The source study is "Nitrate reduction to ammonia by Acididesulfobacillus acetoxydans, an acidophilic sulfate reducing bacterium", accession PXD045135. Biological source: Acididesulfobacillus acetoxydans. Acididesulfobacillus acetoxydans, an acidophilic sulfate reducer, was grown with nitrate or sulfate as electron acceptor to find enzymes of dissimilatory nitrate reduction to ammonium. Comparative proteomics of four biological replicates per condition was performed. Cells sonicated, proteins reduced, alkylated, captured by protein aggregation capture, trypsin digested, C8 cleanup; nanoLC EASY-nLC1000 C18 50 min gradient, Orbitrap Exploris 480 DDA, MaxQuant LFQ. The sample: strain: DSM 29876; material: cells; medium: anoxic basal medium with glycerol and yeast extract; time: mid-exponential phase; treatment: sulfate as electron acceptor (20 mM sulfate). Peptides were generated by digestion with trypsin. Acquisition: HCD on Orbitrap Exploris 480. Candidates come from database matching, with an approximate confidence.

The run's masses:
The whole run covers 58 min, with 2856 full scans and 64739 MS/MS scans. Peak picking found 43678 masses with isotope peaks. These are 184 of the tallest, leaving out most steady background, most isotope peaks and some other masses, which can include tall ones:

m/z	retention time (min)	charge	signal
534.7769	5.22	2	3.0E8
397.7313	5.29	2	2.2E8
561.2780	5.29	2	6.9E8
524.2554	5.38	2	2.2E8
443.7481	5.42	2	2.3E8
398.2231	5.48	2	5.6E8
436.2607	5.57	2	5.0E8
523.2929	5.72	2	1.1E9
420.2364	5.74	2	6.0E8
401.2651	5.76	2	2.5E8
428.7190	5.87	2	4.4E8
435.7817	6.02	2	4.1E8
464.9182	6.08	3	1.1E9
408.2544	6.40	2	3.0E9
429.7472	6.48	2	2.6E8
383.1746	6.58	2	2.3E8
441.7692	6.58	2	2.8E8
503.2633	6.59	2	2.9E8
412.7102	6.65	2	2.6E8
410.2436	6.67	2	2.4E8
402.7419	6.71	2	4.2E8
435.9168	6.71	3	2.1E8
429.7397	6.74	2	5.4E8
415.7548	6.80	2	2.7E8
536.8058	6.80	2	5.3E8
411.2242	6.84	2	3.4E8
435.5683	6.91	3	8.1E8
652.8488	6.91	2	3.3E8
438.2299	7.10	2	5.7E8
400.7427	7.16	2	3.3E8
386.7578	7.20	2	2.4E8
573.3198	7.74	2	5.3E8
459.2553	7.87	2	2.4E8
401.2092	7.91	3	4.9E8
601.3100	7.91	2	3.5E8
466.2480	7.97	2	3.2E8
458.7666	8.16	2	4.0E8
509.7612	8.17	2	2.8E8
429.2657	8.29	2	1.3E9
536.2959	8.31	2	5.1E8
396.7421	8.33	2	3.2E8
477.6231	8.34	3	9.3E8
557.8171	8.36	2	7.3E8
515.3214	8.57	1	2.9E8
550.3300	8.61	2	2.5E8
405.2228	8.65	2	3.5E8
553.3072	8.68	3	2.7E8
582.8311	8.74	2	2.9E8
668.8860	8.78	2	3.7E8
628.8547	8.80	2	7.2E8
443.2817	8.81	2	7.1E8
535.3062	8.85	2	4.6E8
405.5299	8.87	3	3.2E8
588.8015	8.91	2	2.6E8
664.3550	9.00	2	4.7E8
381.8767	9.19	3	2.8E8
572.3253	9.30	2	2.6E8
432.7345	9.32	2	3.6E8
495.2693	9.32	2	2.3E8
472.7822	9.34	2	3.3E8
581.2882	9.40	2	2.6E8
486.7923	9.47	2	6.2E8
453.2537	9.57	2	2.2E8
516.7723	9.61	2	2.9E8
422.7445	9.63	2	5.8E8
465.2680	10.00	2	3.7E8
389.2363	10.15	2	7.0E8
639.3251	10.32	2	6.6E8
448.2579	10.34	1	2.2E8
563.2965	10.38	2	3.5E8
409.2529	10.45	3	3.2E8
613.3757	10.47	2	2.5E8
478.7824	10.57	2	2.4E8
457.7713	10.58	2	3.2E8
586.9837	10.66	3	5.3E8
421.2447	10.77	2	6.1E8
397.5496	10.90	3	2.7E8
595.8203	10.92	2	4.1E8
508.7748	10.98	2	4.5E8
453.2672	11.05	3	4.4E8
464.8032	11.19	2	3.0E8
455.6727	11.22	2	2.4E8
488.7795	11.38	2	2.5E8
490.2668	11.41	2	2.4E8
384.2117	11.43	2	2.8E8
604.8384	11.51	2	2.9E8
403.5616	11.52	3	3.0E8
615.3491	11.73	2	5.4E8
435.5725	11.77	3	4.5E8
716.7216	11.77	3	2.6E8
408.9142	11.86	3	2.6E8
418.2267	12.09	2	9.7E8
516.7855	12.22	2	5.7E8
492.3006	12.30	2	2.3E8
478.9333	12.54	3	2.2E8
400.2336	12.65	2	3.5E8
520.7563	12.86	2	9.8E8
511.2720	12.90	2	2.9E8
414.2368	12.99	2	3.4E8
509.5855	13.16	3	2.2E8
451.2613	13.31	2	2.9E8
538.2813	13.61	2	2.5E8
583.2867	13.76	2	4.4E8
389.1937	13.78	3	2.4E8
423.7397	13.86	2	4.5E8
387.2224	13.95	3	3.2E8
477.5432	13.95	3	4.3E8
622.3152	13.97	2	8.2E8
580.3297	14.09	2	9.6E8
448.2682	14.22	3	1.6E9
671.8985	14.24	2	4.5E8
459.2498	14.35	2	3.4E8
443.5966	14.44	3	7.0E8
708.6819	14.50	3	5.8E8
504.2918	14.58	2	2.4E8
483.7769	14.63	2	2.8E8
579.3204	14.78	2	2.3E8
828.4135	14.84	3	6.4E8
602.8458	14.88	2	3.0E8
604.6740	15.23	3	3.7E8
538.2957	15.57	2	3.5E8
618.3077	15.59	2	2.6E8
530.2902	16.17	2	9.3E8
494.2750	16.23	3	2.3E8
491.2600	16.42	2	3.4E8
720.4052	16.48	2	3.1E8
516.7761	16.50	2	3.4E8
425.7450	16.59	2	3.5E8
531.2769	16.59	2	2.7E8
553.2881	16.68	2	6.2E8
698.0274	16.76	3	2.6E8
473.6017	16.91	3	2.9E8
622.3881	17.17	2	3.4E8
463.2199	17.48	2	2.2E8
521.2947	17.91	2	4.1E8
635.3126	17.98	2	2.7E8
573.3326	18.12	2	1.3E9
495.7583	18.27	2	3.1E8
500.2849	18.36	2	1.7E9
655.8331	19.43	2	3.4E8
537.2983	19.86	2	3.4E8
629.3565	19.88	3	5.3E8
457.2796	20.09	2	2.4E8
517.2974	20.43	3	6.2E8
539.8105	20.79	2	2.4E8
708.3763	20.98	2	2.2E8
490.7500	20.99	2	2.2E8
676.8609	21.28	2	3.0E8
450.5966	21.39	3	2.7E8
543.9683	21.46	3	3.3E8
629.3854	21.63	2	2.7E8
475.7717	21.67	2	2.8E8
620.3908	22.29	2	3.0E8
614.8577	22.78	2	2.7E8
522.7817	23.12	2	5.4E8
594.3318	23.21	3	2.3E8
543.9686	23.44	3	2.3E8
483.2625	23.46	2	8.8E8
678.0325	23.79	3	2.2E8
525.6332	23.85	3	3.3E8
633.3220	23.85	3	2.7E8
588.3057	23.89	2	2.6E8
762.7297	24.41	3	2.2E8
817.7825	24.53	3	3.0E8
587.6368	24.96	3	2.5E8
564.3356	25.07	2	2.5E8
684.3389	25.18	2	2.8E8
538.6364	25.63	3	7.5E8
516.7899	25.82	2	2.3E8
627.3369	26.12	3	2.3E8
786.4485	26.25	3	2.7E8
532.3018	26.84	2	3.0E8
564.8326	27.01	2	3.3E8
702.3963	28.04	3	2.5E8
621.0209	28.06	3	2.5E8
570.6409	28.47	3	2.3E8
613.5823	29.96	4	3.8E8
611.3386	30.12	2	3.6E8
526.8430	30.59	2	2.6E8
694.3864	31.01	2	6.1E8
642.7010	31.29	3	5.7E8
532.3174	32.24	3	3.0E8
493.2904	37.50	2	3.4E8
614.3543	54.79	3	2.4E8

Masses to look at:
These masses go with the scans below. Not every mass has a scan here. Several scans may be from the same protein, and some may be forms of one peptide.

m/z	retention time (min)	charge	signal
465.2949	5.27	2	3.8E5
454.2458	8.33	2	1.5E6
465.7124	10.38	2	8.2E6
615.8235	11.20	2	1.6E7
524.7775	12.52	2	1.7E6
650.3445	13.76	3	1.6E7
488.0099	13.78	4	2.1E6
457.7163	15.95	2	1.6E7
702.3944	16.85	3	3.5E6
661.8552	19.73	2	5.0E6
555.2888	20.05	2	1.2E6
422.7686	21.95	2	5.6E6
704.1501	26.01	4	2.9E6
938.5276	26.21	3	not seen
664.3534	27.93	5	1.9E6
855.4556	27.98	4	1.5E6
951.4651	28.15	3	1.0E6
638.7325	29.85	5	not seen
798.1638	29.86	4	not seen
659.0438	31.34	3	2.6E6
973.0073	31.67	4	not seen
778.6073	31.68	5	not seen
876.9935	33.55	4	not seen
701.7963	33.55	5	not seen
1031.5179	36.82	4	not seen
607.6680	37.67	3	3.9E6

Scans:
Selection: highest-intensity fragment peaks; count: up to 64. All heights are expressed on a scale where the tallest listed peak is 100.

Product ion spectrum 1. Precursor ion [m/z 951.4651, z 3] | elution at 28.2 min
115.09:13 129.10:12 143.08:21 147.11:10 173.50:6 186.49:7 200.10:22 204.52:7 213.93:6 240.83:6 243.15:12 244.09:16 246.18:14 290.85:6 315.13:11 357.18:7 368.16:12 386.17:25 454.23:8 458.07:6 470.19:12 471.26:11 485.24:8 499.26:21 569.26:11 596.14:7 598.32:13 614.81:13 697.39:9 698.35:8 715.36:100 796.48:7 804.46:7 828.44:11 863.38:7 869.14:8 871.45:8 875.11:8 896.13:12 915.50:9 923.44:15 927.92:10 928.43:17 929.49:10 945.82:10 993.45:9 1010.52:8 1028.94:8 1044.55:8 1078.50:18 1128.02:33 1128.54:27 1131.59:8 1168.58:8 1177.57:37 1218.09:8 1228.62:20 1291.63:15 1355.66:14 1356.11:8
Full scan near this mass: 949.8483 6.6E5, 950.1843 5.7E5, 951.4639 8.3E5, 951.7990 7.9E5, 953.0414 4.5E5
Proposed sequence: AAGADIVVVAMHSGEESPSDTIPENEVK, very high
Protein: Bacterial capsule synthesis protein PGA_cap YfkN (DEACI_0585, A0A8S0WNU7)
Peaks accounted for:
- a2+, 115.09
- y1-H2O+, 129.10
- b2+, 143.08
- y1+, 147.11
- b3+, 200.10
- int(EN), 244.09
- y2+, 246.18
- int(AGAD), 315.13
- int(GADI), 357.18
- b5-H2O+, 368.16
- b5+, 386.17
- int(IPEN), 454.23
- int(PENE), 470.19
- y4-H2O+, 471.26
- b6+, 499.26
- int(PENEV), 569.26
- b7+, 598.32
- y11++, 614.81
- b8+, 697.39
- y6-NH3+, 698.35
- y6+, 715.36
- y7+, 828.44
- y17++, 927.92
- y17++ iso1, 928.43
- y8+, 929.49
- y18++, 993.45
- y9+, 1044.55
- y20++, 1078.50
- y21++, 1128.02
- y22-H2O++, 1168.58
- y22++, 1177.57
- y11+, 1228.62
- y24++, 1291.63
- y26++, 1355.66

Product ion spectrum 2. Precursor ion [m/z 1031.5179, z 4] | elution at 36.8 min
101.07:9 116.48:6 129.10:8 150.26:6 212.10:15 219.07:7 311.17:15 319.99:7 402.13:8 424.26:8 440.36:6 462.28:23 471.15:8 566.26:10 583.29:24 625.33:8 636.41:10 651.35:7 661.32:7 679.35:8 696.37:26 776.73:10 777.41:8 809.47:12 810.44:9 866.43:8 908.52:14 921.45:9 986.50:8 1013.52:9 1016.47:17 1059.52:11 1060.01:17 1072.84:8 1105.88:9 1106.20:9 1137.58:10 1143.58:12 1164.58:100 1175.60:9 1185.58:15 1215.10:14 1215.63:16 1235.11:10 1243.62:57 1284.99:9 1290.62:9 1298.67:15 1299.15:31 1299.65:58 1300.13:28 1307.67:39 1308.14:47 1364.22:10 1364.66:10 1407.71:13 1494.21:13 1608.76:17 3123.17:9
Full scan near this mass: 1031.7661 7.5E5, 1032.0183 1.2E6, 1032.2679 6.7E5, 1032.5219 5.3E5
Proposed sequence: ASNPNVILVDNGDSIQGTPLSYYYDKIDTKSEYPFAK, high
Protein: Bacterial capsule synthesis protein PGA_cap YfkN (DEACI_0585, A0A8S0WNU7)
Peaks accounted for:
- imm Q, 101.07
- y1-H2O+, 129.10
- int(NP), 212.10
- int(PNV), 311.17
- int(PNVI), 424.26
- y4+, 462.28
- b6-NH3+, 566.26
- b6+, 583.29
- y5+, 625.33
- int(PNVILV), 636.41
- b7-NH3+, 679.35
- b7+, 696.37
- y19+++, 776.73
- b8+, 809.47
- b9+, 908.52
- y17++, 1059.52
- y17++ iso1, 1060.01
- b11+, 1137.58
- y19++, 1164.58
- y10+, 1185.58
- y20++, 1215.10
- y21-NH3++, 1235.11
- y21++, 1243.62
- y11+, 1298.67
- y22-NH3++, 1299.15
- y22-NH3++ iso1, 1299.65
- y22++, 1307.67
- y24++, 1407.71

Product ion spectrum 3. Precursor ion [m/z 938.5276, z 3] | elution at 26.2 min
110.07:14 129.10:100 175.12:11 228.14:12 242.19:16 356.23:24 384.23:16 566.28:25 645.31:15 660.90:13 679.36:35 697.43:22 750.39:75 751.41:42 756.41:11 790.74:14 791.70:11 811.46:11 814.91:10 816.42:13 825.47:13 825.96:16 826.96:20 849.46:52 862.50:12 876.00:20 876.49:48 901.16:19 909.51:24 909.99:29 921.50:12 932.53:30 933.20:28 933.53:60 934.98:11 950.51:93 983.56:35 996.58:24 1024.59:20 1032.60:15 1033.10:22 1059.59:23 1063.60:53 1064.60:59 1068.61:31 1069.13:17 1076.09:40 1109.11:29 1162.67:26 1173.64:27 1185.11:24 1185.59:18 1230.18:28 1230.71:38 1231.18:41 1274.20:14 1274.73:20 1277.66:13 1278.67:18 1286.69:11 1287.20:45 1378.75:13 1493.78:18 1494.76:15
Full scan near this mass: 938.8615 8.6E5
Proposed sequence: IKNLEVNGKPVKDTDVLTVAINNYR, very high
Protein: Bacterial capsule synthesis protein PGA_cap YfkN (DEACI_0585, A0A8S0WNU7)
Peaks accounted for:
- y1+, 175.12
- b2+, 242.19
- b3+, 356.23
- y4+, 566.28
- b12++, 660.90
- y5+, 679.36
- b6+, 697.43
- y6+, 750.39
- b7+, 811.46
- y7+, 849.46
- b16++, 876.00
- y16++, 909.51
- b17++, 932.53
- y8+, 950.51
- b9+, 996.58
- b19++, 1032.60
- b19++ iso1, 1033.10
- b20-NH3++, 1059.59
- y9+, 1063.60
- y9+ iso1, 1064.60
- y10+, 1162.67
- b23-NH3++, 1230.18
- y11+, 1277.66
- y11+ iso1, 1278.67
- y23++, 1286.69
- y12+, 1378.75
- y13+, 1493.78

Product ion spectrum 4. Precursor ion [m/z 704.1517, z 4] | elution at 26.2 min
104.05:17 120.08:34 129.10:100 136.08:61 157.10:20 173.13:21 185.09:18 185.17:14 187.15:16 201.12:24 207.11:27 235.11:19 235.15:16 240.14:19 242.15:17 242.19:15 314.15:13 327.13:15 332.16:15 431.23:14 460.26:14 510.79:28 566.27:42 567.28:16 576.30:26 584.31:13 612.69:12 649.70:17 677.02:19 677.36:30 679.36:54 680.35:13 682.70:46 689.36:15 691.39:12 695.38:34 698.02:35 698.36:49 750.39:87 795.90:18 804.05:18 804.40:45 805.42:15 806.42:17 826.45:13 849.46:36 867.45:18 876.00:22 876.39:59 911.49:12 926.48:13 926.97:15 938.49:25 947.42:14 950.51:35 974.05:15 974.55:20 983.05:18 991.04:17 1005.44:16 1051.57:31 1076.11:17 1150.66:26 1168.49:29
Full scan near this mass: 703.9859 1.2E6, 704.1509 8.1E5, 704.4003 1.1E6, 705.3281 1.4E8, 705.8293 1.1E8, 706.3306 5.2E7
The same neutral mass as scan 3, at another charge and at about the same time. Recurring here: scan 3's b2+, b16++, y4+, y5+, y6+, y7+ and y8+.
Proposed sequence: IKNLEVNGKPVKDTDVLTVAINNYR, high
Protein: Bacterial capsule synthesis protein PGA_cap YfkN (DEACI_0585, A0A8S0WNU7)
Peaks accounted for:
- imm Y, 136.08
- b2+, 242.19
- y4+, 566.27
- y5+, 679.36
- y6+, 750.39
- b15++, 826.45
- y7+, 849.46
- b16++, 876.00
- y8+, 950.51
- b18-H2O++, 974.05
- b18-NH3++, 974.55
- b18++, 983.05

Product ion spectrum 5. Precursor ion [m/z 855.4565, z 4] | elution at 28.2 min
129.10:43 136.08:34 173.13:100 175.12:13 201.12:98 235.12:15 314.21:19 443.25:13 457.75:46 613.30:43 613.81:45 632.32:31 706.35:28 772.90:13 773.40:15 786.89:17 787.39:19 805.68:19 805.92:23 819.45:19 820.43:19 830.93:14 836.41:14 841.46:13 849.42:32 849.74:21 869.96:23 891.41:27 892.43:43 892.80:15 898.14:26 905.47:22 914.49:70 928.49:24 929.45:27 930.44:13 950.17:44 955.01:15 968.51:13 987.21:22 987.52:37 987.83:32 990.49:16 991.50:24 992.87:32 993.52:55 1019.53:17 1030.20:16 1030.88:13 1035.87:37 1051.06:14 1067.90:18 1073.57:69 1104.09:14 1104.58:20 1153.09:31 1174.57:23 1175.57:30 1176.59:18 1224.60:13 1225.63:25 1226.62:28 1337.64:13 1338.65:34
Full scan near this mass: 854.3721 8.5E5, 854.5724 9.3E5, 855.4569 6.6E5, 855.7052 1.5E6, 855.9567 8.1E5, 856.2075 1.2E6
Proposed sequence: TVLEQGVQDGGKGIQVAGLTFKYDPGKPTMQR, high
Protein: Bacterial capsule synthesis protein PGA_cap YfkN (DEACI_0585, A0A8S0WNU7)
Peaks accounted for:
- imm Y, 136.08
- a2+, 173.13
- y1+, 175.12
- b2+, 201.12
- b3+, 314.21
- b4+, 443.25
- y8++, 457.75
- y5+, 632.32
- y15++, 869.96
- y25+++, 898.14
- y16++, 905.47
- y8+, 914.49
- y27+++, 950.17
- y17++, 955.01
- y28+++, 992.87
- y29+++, 1035.87
- y30+++, 1073.57
- y20++, 1104.09
- y10-H2O+, 1174.57
- y10-H2O+ iso1, 1175.57

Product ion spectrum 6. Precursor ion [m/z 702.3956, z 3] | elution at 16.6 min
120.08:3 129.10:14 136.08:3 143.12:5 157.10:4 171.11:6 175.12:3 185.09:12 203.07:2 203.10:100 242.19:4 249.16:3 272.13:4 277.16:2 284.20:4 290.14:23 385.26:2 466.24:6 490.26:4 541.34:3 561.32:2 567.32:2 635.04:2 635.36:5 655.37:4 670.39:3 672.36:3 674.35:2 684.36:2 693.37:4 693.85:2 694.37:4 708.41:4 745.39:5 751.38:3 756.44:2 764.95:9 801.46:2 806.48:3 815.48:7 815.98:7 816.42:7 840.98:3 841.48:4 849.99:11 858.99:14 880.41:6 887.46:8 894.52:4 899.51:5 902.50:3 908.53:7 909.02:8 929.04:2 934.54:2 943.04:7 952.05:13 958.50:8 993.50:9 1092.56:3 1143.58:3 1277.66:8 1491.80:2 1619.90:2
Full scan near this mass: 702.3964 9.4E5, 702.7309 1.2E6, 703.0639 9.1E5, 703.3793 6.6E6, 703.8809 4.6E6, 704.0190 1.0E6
Proposed sequence: AVIKENKNGKGIYLTSVSPS, very high
Protein: Extracellular ligand-binding receptor (DEACI_0435, A0A8S0XAH4)
Peaks accounted for:
- imm Y, 136.08
- a2+, 143.12
- b2+, 171.11
- y2-H2O+, 185.09
- y2+, 203.10
- int(IK), 242.19
- int(IY-CO), 249.16
- y3-H2O+, 272.13
- int(IY), 277.16
- b3+, 284.20
- y3+, 290.14
- b5+, 541.34
- b11-H2O++, 561.32
- y11-H2O++, 567.32
- b6+, 655.37
- y7-H2O+, 672.36
- b13++, 708.41
- b14-NH3++, 756.44
- b14++, 764.95
- b15-H2O++, 806.48
- b15++, 815.48
- b15++ iso1, 815.98
- b16-H2O++, 849.99
- b16++, 858.99
- b17-H2O++, 899.51
- b17++, 908.53
- b18-H2O++, 943.04
- b18++, 952.05

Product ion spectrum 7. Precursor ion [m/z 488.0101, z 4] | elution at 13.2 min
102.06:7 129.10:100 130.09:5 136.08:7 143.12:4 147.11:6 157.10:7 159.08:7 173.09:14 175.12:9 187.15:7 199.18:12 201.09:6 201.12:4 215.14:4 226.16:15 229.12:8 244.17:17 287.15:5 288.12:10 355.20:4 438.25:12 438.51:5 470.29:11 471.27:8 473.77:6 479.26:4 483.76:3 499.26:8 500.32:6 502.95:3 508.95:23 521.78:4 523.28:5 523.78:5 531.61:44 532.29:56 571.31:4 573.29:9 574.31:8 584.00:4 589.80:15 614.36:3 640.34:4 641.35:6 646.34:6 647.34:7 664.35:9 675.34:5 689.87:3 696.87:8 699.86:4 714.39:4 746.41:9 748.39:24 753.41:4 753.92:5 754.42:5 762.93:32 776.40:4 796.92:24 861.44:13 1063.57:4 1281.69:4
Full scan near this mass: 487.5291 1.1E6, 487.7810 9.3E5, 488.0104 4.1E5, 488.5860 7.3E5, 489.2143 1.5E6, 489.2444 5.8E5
Proposed sequence: GVTGEITIDPNTHNPQKK, very high
Protein: Extracellular ligand-binding receptor (DEACI_0435, A0A8S0XAH4)
Peaks accounted for:
- imm E, 102.06
- a2+, 129.10
- y1-NH3+, 130.09
- y1+, 147.11
- b2+, 157.10
- int(TGE), 288.12
- y9+++, 355.20
- y8++, 483.76
- y4+, 500.32
- y9-H2O++, 523.28
- y9-NH3++, 523.78
- y9++, 532.29
- y10++, 589.80
- y5+, 614.36
- b7-H2O+, 640.34
- y11++, 646.34
- y12++, 696.87
- y13++, 753.41
- y9+, 1063.57

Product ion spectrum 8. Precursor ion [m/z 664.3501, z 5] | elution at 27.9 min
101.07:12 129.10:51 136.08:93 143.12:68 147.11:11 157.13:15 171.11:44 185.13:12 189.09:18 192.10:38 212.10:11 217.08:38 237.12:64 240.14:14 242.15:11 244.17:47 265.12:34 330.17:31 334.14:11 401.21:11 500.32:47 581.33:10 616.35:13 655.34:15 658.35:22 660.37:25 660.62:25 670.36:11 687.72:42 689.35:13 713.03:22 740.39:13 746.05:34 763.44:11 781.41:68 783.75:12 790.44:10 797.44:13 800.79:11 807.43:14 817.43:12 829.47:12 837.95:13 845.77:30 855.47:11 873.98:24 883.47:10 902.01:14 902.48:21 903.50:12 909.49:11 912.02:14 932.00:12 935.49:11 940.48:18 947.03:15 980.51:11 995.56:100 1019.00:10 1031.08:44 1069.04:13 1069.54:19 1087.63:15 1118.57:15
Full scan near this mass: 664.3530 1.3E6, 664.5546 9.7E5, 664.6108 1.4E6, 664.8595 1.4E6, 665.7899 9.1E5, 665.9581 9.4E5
Proposed sequence: AVATGVNGIDAIVAGHTHALFGQHTYTDPAGKK, high
Protein: Bacterial capsule synthesis protein PGA_cap YfkN (DEACI_0585, A0A8S0WNU7)
Peaks accounted for:
- imm Q, 101.07
- y1-H2O+, 129.10
- imm Y, 136.08
- a2+, 143.12
- y1+, 147.11
- b2+, 171.11
- b3+, 242.15
- y5+, 500.32
- b8+, 670.36
- y19+++, 689.35
- y20+++, 713.03
- y21+++, 746.05
- y22+++, 783.75
- y23+++, 807.43
- y15++, 817.43
- y24+++, 845.77
- y25+++, 883.47
- y26+++, 902.48
- y27+++, 940.48
- y9+, 980.51
- y20++, 1069.04
- y20++ iso1, 1069.54
- y21++, 1118.57

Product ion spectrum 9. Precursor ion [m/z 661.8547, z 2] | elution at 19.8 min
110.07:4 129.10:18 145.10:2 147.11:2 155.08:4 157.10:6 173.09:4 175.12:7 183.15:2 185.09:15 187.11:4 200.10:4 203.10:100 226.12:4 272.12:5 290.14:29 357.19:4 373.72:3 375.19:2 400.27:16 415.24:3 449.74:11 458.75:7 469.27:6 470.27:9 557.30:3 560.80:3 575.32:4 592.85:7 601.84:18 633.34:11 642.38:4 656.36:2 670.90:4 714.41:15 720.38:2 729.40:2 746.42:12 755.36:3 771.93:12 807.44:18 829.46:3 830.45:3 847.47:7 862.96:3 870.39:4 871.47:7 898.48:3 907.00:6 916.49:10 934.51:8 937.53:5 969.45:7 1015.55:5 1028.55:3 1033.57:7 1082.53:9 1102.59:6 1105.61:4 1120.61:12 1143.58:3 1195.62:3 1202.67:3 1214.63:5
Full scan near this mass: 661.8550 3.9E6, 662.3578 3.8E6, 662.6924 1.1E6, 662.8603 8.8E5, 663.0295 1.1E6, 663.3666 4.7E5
Against scan 6, this peptide measures about 782.47 Da lighter. The peaks in common include that scan's y2+ and y3+. Shifted by that mass, divided by the ion's charge: scan 6's b14++ to 373.72 (b7++ here), b18++ to 560.80 (b11++ here).
Proposed sequence: NGKGIYLTSVSPS, very high
Protein: Extracellular ligand-binding receptor (DEACI_0435, A0A8S0XAH4)
Peaks accounted for:
- y2-H2O+, 185.09
- int(SV), 187.11
- y2+, 203.10
- y3-H2O+, 272.12
- y3+, 290.14
- b4+, 357.19
- b7++, 373.72
- int(TSVS), 375.19
- b8-H2O++, 415.24
- b9-H2O++, 458.75
- b5+, 470.27
- b11++, 560.80
- b6+, 633.34
- b7-NH3+, 729.40
- b7+, 746.42
- b8-H2O+, 829.46
- b8-NH3+, 830.45
- b8+, 847.47
- b9-H2O+, 916.49
- b9+, 934.51
- b10-H2O+, 1015.55
- b10+, 1033.57
- b11-H2O+, 1102.59
- b11+, 1120.61
Looks chimeric with: KIIVDTYGGMAR (2+), giving y1+ 175.12, y7+ 755.36, y9+ 969.45, y10+ 1082.53, y11+ 1195.62

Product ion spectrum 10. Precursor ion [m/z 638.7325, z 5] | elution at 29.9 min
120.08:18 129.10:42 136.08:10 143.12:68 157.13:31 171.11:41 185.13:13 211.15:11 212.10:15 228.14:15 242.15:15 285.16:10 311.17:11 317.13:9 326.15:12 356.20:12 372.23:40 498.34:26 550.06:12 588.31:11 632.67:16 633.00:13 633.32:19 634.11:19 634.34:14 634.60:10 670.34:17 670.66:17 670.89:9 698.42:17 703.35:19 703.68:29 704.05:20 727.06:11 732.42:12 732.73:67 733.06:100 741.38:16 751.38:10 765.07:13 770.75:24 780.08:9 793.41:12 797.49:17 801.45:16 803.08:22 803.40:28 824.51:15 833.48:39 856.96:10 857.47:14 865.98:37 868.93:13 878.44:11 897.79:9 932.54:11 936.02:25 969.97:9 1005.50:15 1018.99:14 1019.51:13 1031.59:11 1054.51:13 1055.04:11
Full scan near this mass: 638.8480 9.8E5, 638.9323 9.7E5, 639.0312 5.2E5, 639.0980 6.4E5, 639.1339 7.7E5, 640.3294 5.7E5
Relative to scan 8, the neutral mass is about 128.09 Da lighter. The peaks in common include that scan's b2+, b3+ and b8+. Moved by the same mass, divided by the ion's charge: that scan's y5+ to 372.23 (y4+ here), y21++ to 1054.51 (y20++ here), y21+++ to 703.35 (y20+++ here), y24+++ to 803.08 (y23+++ here), y27+++ to 897.79 (y26+++ here).
Proposed sequence: AVATGVNGIDAIVAGHTHALFGQHTYTDPAGK, high
Protein: Bacterial capsule synthesis protein PGA_cap YfkN (DEACI_0585, A0A8S0WNU7)
Peaks accounted for:
- imm F, 120.08
- y1-H2O+, 129.10
- imm Y, 136.08
- a2+, 143.12
- b2+, 171.11
- int(VAG), 228.14
- b3+, 242.15
- int(NGI), 285.16
- y4+, 372.23
- y6+, 588.31
- b8+, 670.34
- y20+++, 703.35
- y20+++ iso1, 703.68
- y7+, 751.38
- b24+++, 780.08
- y23+++, 803.08
- b19++, 878.44
- y26+++, 897.79
- y20++, 1054.51

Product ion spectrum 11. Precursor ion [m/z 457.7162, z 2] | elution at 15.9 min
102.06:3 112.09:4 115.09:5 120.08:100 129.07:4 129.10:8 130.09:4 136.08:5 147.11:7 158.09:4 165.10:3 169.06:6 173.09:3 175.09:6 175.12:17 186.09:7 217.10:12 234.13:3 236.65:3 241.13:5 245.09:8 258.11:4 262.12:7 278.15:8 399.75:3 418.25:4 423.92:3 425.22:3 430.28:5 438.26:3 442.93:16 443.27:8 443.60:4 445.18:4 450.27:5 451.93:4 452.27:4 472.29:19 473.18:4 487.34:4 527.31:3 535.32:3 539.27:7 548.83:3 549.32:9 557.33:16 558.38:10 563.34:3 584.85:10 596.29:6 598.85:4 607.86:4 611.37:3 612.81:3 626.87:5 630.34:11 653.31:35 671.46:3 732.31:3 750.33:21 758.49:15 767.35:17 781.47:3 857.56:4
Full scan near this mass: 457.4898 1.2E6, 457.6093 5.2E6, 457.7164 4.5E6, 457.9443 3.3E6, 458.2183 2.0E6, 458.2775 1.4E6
Proposed sequence: FNGGGGFMK, very high
Protein: Bacterial capsule synthesis protein PGA_cap YfkN (DEACI_0585, A0A8S0WNU7)
Peaks accounted for:
- imm F, 120.08
- y1-H2O+, 129.10
- y1-NH3+, 130.09
- y1+, 147.11
- a2+, 234.13
- b2-NH3+, 245.09
- b2+, 262.12
- y2+, 278.15
- y3+, 425.22
- b6-NH3+, 473.18
- y5+, 539.27
- y6+, 596.29
- y7+, 653.31
- y8-NH3+, 750.33
- y8+, 767.35
Looks chimeric with: GQAEGAVSIAAIKR (3+), giving y1+ 175.12, b2+ 186.09, y4+ 487.34, y5+ 558.38, y6+ 671.46, y7+ 758.49, y8+ 857.56

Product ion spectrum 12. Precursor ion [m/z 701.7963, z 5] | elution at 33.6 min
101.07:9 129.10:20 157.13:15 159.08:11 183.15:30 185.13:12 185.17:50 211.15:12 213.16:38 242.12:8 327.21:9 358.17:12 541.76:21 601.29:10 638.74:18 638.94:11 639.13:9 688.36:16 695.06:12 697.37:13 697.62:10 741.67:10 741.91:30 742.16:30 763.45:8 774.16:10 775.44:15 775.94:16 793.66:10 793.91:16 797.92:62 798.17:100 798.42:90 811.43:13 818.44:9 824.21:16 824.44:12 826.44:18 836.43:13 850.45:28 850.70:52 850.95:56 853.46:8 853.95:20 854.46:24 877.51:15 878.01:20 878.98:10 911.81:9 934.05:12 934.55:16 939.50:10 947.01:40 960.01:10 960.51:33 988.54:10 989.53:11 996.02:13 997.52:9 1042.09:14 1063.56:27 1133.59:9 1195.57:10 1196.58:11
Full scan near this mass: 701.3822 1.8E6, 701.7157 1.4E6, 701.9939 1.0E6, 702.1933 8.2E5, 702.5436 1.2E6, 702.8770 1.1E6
Proposed sequence: VIVTEPGKWAQDVSQIDLTVSRDAKGQPVLVR, low
Protein: Bacterial capsule synthesis protein PGA_cap YfkN (DEACI_0585, A0A8S0WNU7), if the peptide is right
Peaks accounted for:
- imm Q, 101.07
- a2+, 185.17
- b2+, 213.16
- y14++, 763.45
- b15-NH3++, 811.43
- y16++, 877.51
- y16++ iso1, 878.01
- y17++, 934.05
- y17++ iso1, 934.55
- y27+++, 988.54

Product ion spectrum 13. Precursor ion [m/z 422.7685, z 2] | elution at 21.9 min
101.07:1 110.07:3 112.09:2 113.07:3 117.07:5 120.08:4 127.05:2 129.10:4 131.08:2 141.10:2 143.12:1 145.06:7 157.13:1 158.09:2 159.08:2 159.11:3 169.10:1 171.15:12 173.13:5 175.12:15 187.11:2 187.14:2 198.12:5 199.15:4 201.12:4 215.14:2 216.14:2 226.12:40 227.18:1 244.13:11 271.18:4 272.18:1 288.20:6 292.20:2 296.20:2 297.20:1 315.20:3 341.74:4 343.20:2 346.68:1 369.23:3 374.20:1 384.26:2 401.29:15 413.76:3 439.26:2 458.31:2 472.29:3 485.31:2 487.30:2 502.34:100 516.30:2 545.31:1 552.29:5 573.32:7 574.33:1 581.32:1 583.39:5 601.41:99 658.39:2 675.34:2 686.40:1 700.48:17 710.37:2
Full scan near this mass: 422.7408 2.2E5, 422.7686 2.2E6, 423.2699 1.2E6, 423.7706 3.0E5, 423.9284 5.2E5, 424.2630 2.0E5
Proposed sequence: GSVVTLLR, very high
Protein: Bacterial capsule synthesis protein PGA_cap YfkN (DEACI_0585, A0A8S0WNU7)
Peaks accounted for:
- imm R-NH3, 112.09
- a2+, 117.07
- b2-H2O+, 127.05
- b2+, 145.06
- y1-NH3+, 158.09
- int(SV-CO), 159.11
- int(SV-H2O), 169.10
- int(VV-CO), 171.15
- int(VT-CO), 173.13
- y1+, 175.12
- int(SV), 187.11
- int(TL-CO), 187.14
- int(VV), 199.15
- int(VT), 201.12
- int(TL), 215.14
- a3+, 216.14
- b3-H2O+, 226.12
- int(LL), 227.18
- b3+, 244.13
- y2-NH3+, 271.18
- y2+, 288.20
- y5-H2O++, 292.20
- a4+, 315.20
- y6-H2O++, 341.74
- b4+, 343.20
- y3-NH3+, 384.26
- y3+, 401.29
- p-H2O++, 413.76
- y4-NH3+, 485.31
- y4+, 502.34
- y5-H2O+, 583.39
- y5+, 601.41
- y6+, 700.48

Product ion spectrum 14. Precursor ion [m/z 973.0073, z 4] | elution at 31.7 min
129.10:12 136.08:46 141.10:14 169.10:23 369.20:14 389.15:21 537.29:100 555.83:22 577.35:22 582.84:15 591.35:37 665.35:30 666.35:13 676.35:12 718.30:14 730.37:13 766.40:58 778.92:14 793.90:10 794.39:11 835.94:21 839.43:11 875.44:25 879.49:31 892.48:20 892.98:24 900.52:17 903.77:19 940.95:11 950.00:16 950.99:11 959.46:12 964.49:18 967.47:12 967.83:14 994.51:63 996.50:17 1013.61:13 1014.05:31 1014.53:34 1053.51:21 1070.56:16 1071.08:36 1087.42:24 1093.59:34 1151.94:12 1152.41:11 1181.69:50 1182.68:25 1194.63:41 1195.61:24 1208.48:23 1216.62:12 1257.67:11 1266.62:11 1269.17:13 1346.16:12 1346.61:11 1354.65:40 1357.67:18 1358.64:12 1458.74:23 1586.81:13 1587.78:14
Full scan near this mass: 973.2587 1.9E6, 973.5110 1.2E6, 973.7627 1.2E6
Proposed sequence: APITKDKTLNVPDYNLDQLYGATYTVDLTQPAGHR, very high
Protein: Bacterial capsule synthesis protein PGA_cap YfkN (DEACI_0585, A0A8S0WNU7)
Peaks accounted for:
- imm Y, 136.08
- a2+, 141.10
- b2+, 169.10
- y3+, 369.20
- y5+, 537.29
- b11-NH3++, 582.84
- b11++, 591.35
- y6+, 665.35
- b18+++, 676.35
- int(PDYNLD), 718.30
- y7+, 766.40
- b14++, 778.92
- y15++, 793.90
- b15++, 835.94
- y16++, 875.44
- y8+, 879.49
- b16++, 892.48
- b16++ iso1, 892.98
- b17++, 950.00
- y9+, 994.51
- b18++, 1014.05
- y19++, 1053.51
- b19++, 1070.56
- y10+, 1093.59
- b11+, 1181.69
- y11+, 1194.63
- b23-H2O++, 1257.67
- y24-NH3++, 1346.16
- y24++, 1354.65
- y12+, 1357.67
- y13+, 1458.74
- y15+, 1586.81

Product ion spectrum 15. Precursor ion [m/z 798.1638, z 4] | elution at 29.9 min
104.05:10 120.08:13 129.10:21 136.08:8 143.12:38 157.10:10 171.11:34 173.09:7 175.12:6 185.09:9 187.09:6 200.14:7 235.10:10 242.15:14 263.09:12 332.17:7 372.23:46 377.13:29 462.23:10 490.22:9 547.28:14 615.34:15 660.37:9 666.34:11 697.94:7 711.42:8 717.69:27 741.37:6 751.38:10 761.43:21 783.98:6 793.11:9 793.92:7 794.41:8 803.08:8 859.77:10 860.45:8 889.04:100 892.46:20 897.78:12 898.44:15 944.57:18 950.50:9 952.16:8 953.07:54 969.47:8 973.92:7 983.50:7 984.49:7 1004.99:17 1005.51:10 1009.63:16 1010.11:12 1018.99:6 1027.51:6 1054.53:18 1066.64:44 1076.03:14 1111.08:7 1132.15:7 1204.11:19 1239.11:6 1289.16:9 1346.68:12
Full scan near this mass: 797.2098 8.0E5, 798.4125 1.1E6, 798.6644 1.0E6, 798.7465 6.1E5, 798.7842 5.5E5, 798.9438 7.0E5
Same neutral mass as scan 10, in a different charge state and at about the same time. Shared peaks include scan 10's b2+, b3+, y4+, y20++, y23+++ and y26+++.
Proposed sequence: AVATGVNGIDAIVAGHTHALFGQHTYTDPAGK, high
Protein: Bacterial capsule synthesis protein PGA_cap YfkN (DEACI_0585, A0A8S0WNU7)
Peaks accounted for:
- imm F, 120.08
- y1-H2O+, 129.10
- imm Y, 136.08
- a2+, 143.12
- b2+, 171.11
- b3+, 242.15
- y4+, 372.23
- y23+++, 803.08
- y25+++, 859.77
- y26+++, 897.78
- y18++, 969.47
- y29+++, 983.50
- y19++, 1004.99
- y20++, 1054.53
- y21++, 1111.08
- y23++, 1204.11
- y25++, 1289.16

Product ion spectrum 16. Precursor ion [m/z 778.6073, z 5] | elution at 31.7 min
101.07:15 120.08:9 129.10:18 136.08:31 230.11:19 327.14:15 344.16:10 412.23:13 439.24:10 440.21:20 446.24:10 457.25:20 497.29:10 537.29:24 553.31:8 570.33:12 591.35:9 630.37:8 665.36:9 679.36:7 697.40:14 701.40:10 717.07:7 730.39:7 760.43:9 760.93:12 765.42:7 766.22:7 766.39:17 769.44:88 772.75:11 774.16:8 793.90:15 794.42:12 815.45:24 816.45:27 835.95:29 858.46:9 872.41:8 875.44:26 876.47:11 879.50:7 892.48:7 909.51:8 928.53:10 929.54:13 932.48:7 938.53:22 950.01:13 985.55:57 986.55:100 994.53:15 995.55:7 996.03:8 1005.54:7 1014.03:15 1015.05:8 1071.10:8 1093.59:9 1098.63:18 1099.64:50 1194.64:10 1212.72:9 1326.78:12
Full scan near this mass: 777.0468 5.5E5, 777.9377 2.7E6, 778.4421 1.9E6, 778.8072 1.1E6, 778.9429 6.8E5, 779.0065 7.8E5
The same neutral mass as scan 14, in a different charge state and at about the same time. Shared peaks include that scan's y6+, y7+, y8+, y9+, y10+, y11+, y15++ and y16++.
Proposed sequence: APITKDKTLNVPDYNLDQLYGATYTVDLTQPAGHR, high
Protein: Bacterial capsule synthesis protein PGA_cap YfkN (DEACI_0585, A0A8S0WNU7)
Peaks accounted for:
- imm Q, 101.07
- imm Y, 136.08
- y5+, 537.29
- b11++, 591.35
- y6+, 665.36
- y12++, 679.36
- b13++, 697.40
- y7+, 766.39
- y15++, 793.90
- b15++, 835.95
- y16++, 875.44
- y8+, 879.50
- b16++, 892.48
- b17++, 950.01
- y9+, 994.53
- y18++, 996.03
- b18-NH3++, 1005.54
- b18++, 1014.03
- y10+, 1093.59
- y11+, 1194.64
Looks chimeric with: QTNLLGLNAAIEAAR (2+), giving b2+ 230.11, b3+ 344.16, y4+ 446.24, b4+ 457.25, b5+ 570.33, y6+ 630.37, y7+ 701.40, y8+ 815.45, y9+ 928.53, y10+ 985.55

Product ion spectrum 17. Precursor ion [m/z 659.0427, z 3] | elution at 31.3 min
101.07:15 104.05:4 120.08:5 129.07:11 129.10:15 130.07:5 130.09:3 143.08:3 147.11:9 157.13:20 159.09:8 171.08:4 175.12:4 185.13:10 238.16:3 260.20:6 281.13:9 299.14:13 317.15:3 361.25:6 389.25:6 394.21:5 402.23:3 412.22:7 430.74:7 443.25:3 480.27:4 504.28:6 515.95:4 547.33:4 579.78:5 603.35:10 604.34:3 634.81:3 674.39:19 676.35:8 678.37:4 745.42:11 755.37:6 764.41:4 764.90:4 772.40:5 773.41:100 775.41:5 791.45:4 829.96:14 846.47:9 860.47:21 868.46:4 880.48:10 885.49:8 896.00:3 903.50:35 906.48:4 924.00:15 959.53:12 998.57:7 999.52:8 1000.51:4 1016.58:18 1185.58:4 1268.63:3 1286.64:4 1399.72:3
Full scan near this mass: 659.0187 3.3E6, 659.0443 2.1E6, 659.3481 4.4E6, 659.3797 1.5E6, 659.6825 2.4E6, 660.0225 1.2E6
Proposed sequence: AIGTKFNQVIGTAAVDLTR, very high
Protein: Bacterial capsule synthesis protein PGA_cap YfkN (DEACI_0585, A0A8S0WNU7)
Peaks accounted for:
- imm Q, 101.07
- imm F, 120.08
- a2+, 157.13
- y1+, 175.12
- b2+, 185.13
- y3+, 389.25
- b8++, 430.74
- y9-H2O++, 443.25
- b9++, 480.27
- y4+, 504.28
- y5+, 603.35
- y6+, 674.39
- b14-NH3++, 678.37
- y7+, 745.42
- y8+, 846.47
- b8+, 860.47
- y9-H2O+, 885.49
- y17++, 896.00
- y9+, 903.50
- b9+, 959.53
- y10-H2O+, 998.57
- y10+, 1016.58

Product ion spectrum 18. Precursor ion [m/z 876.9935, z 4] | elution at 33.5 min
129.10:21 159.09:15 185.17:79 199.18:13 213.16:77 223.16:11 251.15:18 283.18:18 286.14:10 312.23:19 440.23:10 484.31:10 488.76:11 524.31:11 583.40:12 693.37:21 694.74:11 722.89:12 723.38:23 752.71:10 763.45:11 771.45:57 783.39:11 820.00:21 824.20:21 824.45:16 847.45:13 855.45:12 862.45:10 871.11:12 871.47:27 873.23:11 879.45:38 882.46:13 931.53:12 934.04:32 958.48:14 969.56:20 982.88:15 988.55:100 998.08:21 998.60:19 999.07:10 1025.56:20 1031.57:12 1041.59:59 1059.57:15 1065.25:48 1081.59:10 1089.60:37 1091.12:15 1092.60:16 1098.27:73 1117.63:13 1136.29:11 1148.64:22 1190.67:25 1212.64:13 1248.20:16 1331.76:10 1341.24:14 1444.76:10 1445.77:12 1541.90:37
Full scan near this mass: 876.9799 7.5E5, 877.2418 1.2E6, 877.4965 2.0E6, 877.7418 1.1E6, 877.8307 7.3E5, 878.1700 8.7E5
Proposed sequence: VIVTEPGKWAQDVSQIDLTVSRDAKGQPVLVR, very high
Protein: Bacterial capsule synthesis protein PGA_cap YfkN (DEACI_0585, A0A8S0WNU7)
Peaks accounted for:
- imm W, 159.09
- a2+, 185.17
- b2+, 213.16
- int(PGK), 283.18
- b3+, 312.23
- y9++, 484.31
- b5-H2O+, 524.31
- y5+, 583.40
- y19+++, 694.74
- y14++, 763.45
- y15++, 820.00
- y17++, 934.04
- y27+++, 988.55
- y18++, 998.08
- y28+++, 1031.57
- y19++, 1041.59
- y29+++, 1065.25
- b10+, 1081.59
- y20++, 1091.12
- y30+++, 1098.27
- y21++, 1148.64
- y22++, 1212.64
- y23++, 1248.20
- y24++, 1341.24
Looks chimeric with: HLSNGLAWPIPITLSVSKEQAAGLK (3+), giving b2+ 251.15, b7+ 693.37, b8+ 879.45, y9+ 931.53, b10+ 1089.60, y11+ 1117.63, y13+ 1331.76, y15+ 1541.90

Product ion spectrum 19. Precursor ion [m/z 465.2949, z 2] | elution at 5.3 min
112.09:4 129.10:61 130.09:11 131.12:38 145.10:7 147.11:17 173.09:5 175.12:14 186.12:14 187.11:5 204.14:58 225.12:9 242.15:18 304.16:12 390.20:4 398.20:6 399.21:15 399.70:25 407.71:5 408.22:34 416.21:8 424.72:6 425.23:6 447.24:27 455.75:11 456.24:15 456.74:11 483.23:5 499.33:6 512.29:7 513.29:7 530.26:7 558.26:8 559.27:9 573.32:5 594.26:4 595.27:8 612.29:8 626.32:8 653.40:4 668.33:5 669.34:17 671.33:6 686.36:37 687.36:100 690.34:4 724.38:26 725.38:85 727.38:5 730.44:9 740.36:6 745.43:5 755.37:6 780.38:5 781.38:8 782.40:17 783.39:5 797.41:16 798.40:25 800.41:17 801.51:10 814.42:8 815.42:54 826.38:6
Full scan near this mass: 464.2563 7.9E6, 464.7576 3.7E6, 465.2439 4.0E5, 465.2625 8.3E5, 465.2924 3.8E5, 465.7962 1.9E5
Proposed sequence: KAVIKENK, high
Protein: Extracellular ligand-binding receptor (DEACI_0435, A0A8S0XAH4)
Peaks accounted for:
- y1-H2O+, 129.10
- y1-NH3+, 130.09
- y1+, 147.11
- y3+, 390.20
- y6+, 730.44
Looks chimeric with: LQNRPDGK (2+), giving y2+ 204.14, b2+ 242.15, y4+ 416.21, b4+ 512.29, y6+ 686.36, y7+ 814.42

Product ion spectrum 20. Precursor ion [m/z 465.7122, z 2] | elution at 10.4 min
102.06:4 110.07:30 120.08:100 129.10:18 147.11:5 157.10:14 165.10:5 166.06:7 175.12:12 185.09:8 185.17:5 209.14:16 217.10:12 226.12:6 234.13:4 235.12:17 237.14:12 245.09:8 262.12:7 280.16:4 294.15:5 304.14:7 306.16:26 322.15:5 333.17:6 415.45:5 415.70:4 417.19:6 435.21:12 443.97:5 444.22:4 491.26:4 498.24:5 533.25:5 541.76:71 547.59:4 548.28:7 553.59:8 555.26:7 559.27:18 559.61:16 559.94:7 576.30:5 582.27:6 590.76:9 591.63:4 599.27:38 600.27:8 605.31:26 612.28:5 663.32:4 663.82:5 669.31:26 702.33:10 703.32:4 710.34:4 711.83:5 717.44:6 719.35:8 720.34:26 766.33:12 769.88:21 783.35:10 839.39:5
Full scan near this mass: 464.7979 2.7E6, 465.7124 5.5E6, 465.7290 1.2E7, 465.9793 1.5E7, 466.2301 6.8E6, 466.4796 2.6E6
Relative to scan 11, this peptide measures about 15.99 Da heavier. The peaks in common include that scan's b2+ and y1+. Moved by the same mass: scan 11's y2+ to 294.15, y5+ to 555.26, y6+ to 612.28, y7+ to 669.31, y8+ to 783.35.
Proposed sequence: FNGGGGFM[Oxidation]K, very high
Protein: Bacterial capsule synthesis protein PGA_cap YfkN (DEACI_0585, A0A8S0WNU7)
Peaks accounted for:
- imm F, 120.08
- y1-H2O+, 129.10
- y1+, 147.11
- a2+, 234.13
- b2-NH3+, 245.09
- b2+, 262.12
- y2+, 294.15
- y5-CH4SO+, 491.26
- y4+, 498.24
- y5+, 555.26
- y7-CH4SO+, 605.31
- y6+, 612.28
- y7+, 669.31
- y8-NH3+, 766.33
- y8+, 783.35
Looks chimeric with: SPHVNKDSREQFEMR (4+), giving y1+ 175.12, b2+ 185.09, y2+ 306.16, b3+ 322.15, y3+ 435.21, y4+ 582.27, y5+ 710.34

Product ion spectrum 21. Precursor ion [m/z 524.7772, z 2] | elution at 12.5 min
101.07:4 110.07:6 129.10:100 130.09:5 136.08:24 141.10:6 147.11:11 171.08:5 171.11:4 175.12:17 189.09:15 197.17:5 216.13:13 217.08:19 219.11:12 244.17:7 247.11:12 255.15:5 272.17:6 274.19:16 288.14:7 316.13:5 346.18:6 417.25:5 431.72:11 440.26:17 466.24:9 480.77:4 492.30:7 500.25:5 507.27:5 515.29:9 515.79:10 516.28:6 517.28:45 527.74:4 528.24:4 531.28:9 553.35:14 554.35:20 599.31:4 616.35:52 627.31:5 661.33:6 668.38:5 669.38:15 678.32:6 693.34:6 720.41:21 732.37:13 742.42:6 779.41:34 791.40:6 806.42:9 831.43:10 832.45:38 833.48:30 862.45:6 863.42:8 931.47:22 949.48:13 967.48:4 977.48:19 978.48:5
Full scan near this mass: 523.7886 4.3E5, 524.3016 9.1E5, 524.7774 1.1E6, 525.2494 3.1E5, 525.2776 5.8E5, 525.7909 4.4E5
Proposed sequence: VST[Dehydrated]YVNEVR, high or VS[Dehydrated]TYVNEVR, very low
The doubt is over which residue is modified.
Protein: Bacterial capsule synthesis protein PGA_cap YfkN (DEACI_0585, A0A8S0WNU7)
Peaks accounted for (best match):
- imm Y, 136.08
- y1+, 175.12
- y2+, 274.19
- int(T[Dehydrated]YV), 346.18
- y7++, 431.72
- y8-H2O++, 466.24
- y4-NH3+, 500.25
- y4+, 517.28
- y5-NH3+, 599.31
- y5+, 616.35
- y6+, 779.41
- y7+, 862.45
- y8-H2O+, 931.47
- y8+, 949.48

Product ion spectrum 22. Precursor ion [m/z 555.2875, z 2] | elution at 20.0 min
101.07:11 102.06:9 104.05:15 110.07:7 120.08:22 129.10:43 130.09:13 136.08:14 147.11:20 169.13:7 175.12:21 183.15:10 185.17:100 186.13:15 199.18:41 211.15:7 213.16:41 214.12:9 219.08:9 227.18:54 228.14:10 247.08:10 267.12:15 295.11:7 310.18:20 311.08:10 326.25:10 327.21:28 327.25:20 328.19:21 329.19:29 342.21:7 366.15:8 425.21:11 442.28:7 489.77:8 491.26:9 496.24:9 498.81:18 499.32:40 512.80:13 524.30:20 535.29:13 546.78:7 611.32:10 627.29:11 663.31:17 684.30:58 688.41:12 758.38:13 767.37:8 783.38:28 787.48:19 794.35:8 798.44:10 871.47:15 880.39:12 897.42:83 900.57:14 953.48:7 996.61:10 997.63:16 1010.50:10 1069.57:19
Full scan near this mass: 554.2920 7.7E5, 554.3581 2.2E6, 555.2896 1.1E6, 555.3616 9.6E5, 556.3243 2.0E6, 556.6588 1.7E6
Proposed sequence: VINVGMADYK, very high
Protein: Probable chemoreceptor glutamine deamidase CheD (cheD, A0A8S0W598)
Peaks accounted for:
- imm M, 104.05
- y1-H2O+, 129.10
- y1-NH3+, 130.09
- imm Y, 136.08
- y1+, 147.11
- a2+, 185.17
- int(NV-CO), 186.13
- b2+, 213.16
- int(NV), 214.12
- int(IN), 228.14
- y2+, 310.18
- b3+, 327.21
- y3+, 425.21
- y4+, 496.24
- p-NH3++, 546.78
- y5+, 627.29
- y6+, 684.30
- y7+, 783.38
- y8-NH3+, 880.39
- y8+, 897.42
- y9+, 1010.50

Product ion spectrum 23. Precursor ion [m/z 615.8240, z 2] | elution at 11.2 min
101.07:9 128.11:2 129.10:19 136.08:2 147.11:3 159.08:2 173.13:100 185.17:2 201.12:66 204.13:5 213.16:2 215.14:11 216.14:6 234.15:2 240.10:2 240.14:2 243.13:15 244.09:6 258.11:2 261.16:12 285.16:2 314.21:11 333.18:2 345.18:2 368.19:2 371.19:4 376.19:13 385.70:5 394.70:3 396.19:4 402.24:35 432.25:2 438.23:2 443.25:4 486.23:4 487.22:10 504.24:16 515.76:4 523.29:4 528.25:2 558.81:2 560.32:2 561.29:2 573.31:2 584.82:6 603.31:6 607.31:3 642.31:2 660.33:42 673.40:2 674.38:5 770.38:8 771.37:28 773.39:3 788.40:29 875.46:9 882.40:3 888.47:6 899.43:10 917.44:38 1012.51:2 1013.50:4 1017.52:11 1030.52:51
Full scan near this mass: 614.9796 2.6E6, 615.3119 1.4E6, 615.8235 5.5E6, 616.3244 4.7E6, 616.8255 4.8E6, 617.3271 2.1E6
Against scan 5, the neutral mass is about 2188.16 Da lighter. Recurring here: that scan's b2+, b3+ and b4+.
Proposed sequence: TVLEQGVQDGGK, very high
Protein: Bacterial capsule synthesis protein PGA_cap YfkN (DEACI_0585, A0A8S0WNU7)
Peaks accounted for:
- imm Q, 101.07
- y1-H2O+, 129.10
- y1+, 147.11
- a2+, 173.13
- int(VL-CO), 185.17
- b2+, 201.12
- y2+, 204.13
- int(VL), 213.16
- int(LE-CO), 215.14
- int(EQ-H2O), 240.10
- int(LE), 243.13
- int(QD), 244.09
- int(EQ), 258.11
- y3+, 261.16
- int(QGV), 285.16
- b3+, 314.21
- int(LEQ), 371.19
- y4+, 376.19
- y8-H2O++, 385.70
- y8++, 394.70
- b4+, 443.25
- y5-H2O+, 486.23
- y5-NH3+, 487.22
- y5+, 504.24
- y10++, 515.76
- y6+, 603.31
- p-NH3++, 607.31
- y7+, 660.33
- y8-H2O+, 770.38
- y8-NH3+, 771.37
- y8+, 788.40
- y9-H2O+, 899.43
- y9+, 917.44
- y10-H2O+, 1012.51
- y10-NH3+, 1013.50
- y10+, 1030.52

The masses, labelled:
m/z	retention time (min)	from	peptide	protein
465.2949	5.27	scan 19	KAVIKENK	Extracellular ligand-binding receptor (A0A8S0XAH4)
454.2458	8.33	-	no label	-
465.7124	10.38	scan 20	FNGGGGFM[Oxidation]K	Bacterial capsule synthesis protein PGA_cap YfkN (A0A8S0WNU7)
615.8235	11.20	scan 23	TVLEQGVQDGGK	Bacterial capsule synthesis protein PGA_cap YfkN (A0A8S0WNU7)
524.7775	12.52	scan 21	VST[Dehydrated]YVNEVR (site uncertain)	Bacterial capsule synthesis protein PGA_cap YfkN (A0A8S0WNU7)
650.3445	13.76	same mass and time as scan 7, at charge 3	GVTGEITIDPNTHNPQKK	Extracellular ligand-binding receptor (A0A8S0XAH4)
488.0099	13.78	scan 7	GVTGEITIDPNTHNPQKK	Extracellular ligand-binding receptor (A0A8S0XAH4)
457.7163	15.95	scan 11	FNGGGGFMK	Bacterial capsule synthesis protein PGA_cap YfkN (A0A8S0WNU7)
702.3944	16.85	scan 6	AVIKENKNGKGIYLTSVSPS	Extracellular ligand-binding receptor (A0A8S0XAH4)
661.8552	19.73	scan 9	NGKGIYLTSVSPS	Extracellular ligand-binding receptor (A0A8S0XAH4)
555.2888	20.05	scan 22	VINVGMADYK	cheD
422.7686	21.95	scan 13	GSVVTLLR	Bacterial capsule synthesis protein PGA_cap YfkN (A0A8S0WNU7)
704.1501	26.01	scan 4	IKNLEVNGKPVKDTDVLTVAINNYR	Bacterial capsule synthesis protein PGA_cap YfkN (A0A8S0WNU7)
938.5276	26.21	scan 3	IKNLEVNGKPVKDTDVLTVAINNYR	Bacterial capsule synthesis protein PGA_cap YfkN (A0A8S0WNU7)
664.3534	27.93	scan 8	AVATGVNGIDAIVAGHTHALFGQHTYTDPAGKK	Bacterial capsule synthesis protein PGA_cap YfkN (A0A8S0WNU7)
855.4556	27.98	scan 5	TVLEQGVQDGGKGIQVAGLTFKYDPGKPTMQR	Bacterial capsule synthesis protein PGA_cap YfkN (A0A8S0WNU7)
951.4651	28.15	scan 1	AAGADIVVVAMHSGEESPSDTIPENEVK	Bacterial capsule synthesis protein PGA_cap YfkN (A0A8S0WNU7)
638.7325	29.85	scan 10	AVATGVNGIDAIVAGHTHALFGQHTYTDPAGK	Bacterial capsule synthesis protein PGA_cap YfkN (A0A8S0WNU7)
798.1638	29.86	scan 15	AVATGVNGIDAIVAGHTHALFGQHTYTDPAGK	Bacterial capsule synthesis protein PGA_cap YfkN (A0A8S0WNU7)
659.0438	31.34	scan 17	AIGTKFNQVIGTAAVDLTR	Bacterial capsule synthesis protein PGA_cap YfkN (A0A8S0WNU7)
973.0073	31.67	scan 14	APITKDKTLNVPDYNLDQLYGATYTVDLTQPAGHR	Bacterial capsule synthesis protein PGA_cap YfkN (A0A8S0WNU7)
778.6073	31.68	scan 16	APITKDKTLNVPDYNLDQLYGATYTVDLTQPAGHR	Bacterial capsule synthesis protein PGA_cap YfkN (A0A8S0WNU7)
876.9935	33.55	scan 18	VIVTEPGKWAQDVSQIDLTVSRDAKGQPVLVR	Bacterial capsule synthesis protein PGA_cap YfkN (A0A8S0WNU7)
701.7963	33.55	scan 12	VIVTEPGKWAQDVSQIDLTVSRDAKGQPVLVR (uncertain)	Bacterial capsule synthesis protein PGA_cap YfkN (A0A8S0WNU7), if the peptide is right
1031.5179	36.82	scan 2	ASNPNVILVDNGDSIQGTPLSYYYDKIDTKSEYPFAK	Bacterial capsule synthesis protein PGA_cap YfkN (A0A8S0WNU7)
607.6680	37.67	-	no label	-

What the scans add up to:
- Scans 1, 2, 3, 4, 5, 8, 10, 11, 13, 14, 15, 16, 17, 18, 20, 21 and 23: 13 peptides of Bacterial capsule synthesis protein PGA_cap YfkN (DEACI_0585, A0A8S0WNU7). These scans cover residues 344-362, 434-465, 574-619, 728-820, 953-1021 and 1120-1127 of its 1217 residues. Scan 12 may belong here too.
- Scans 6, 7, 9 and 19: 4 peptides of Extracellular ligand-binding receptor (DEACI_0435, A0A8S0XAH4). These scans cover residues 353-390 of its 390 residues.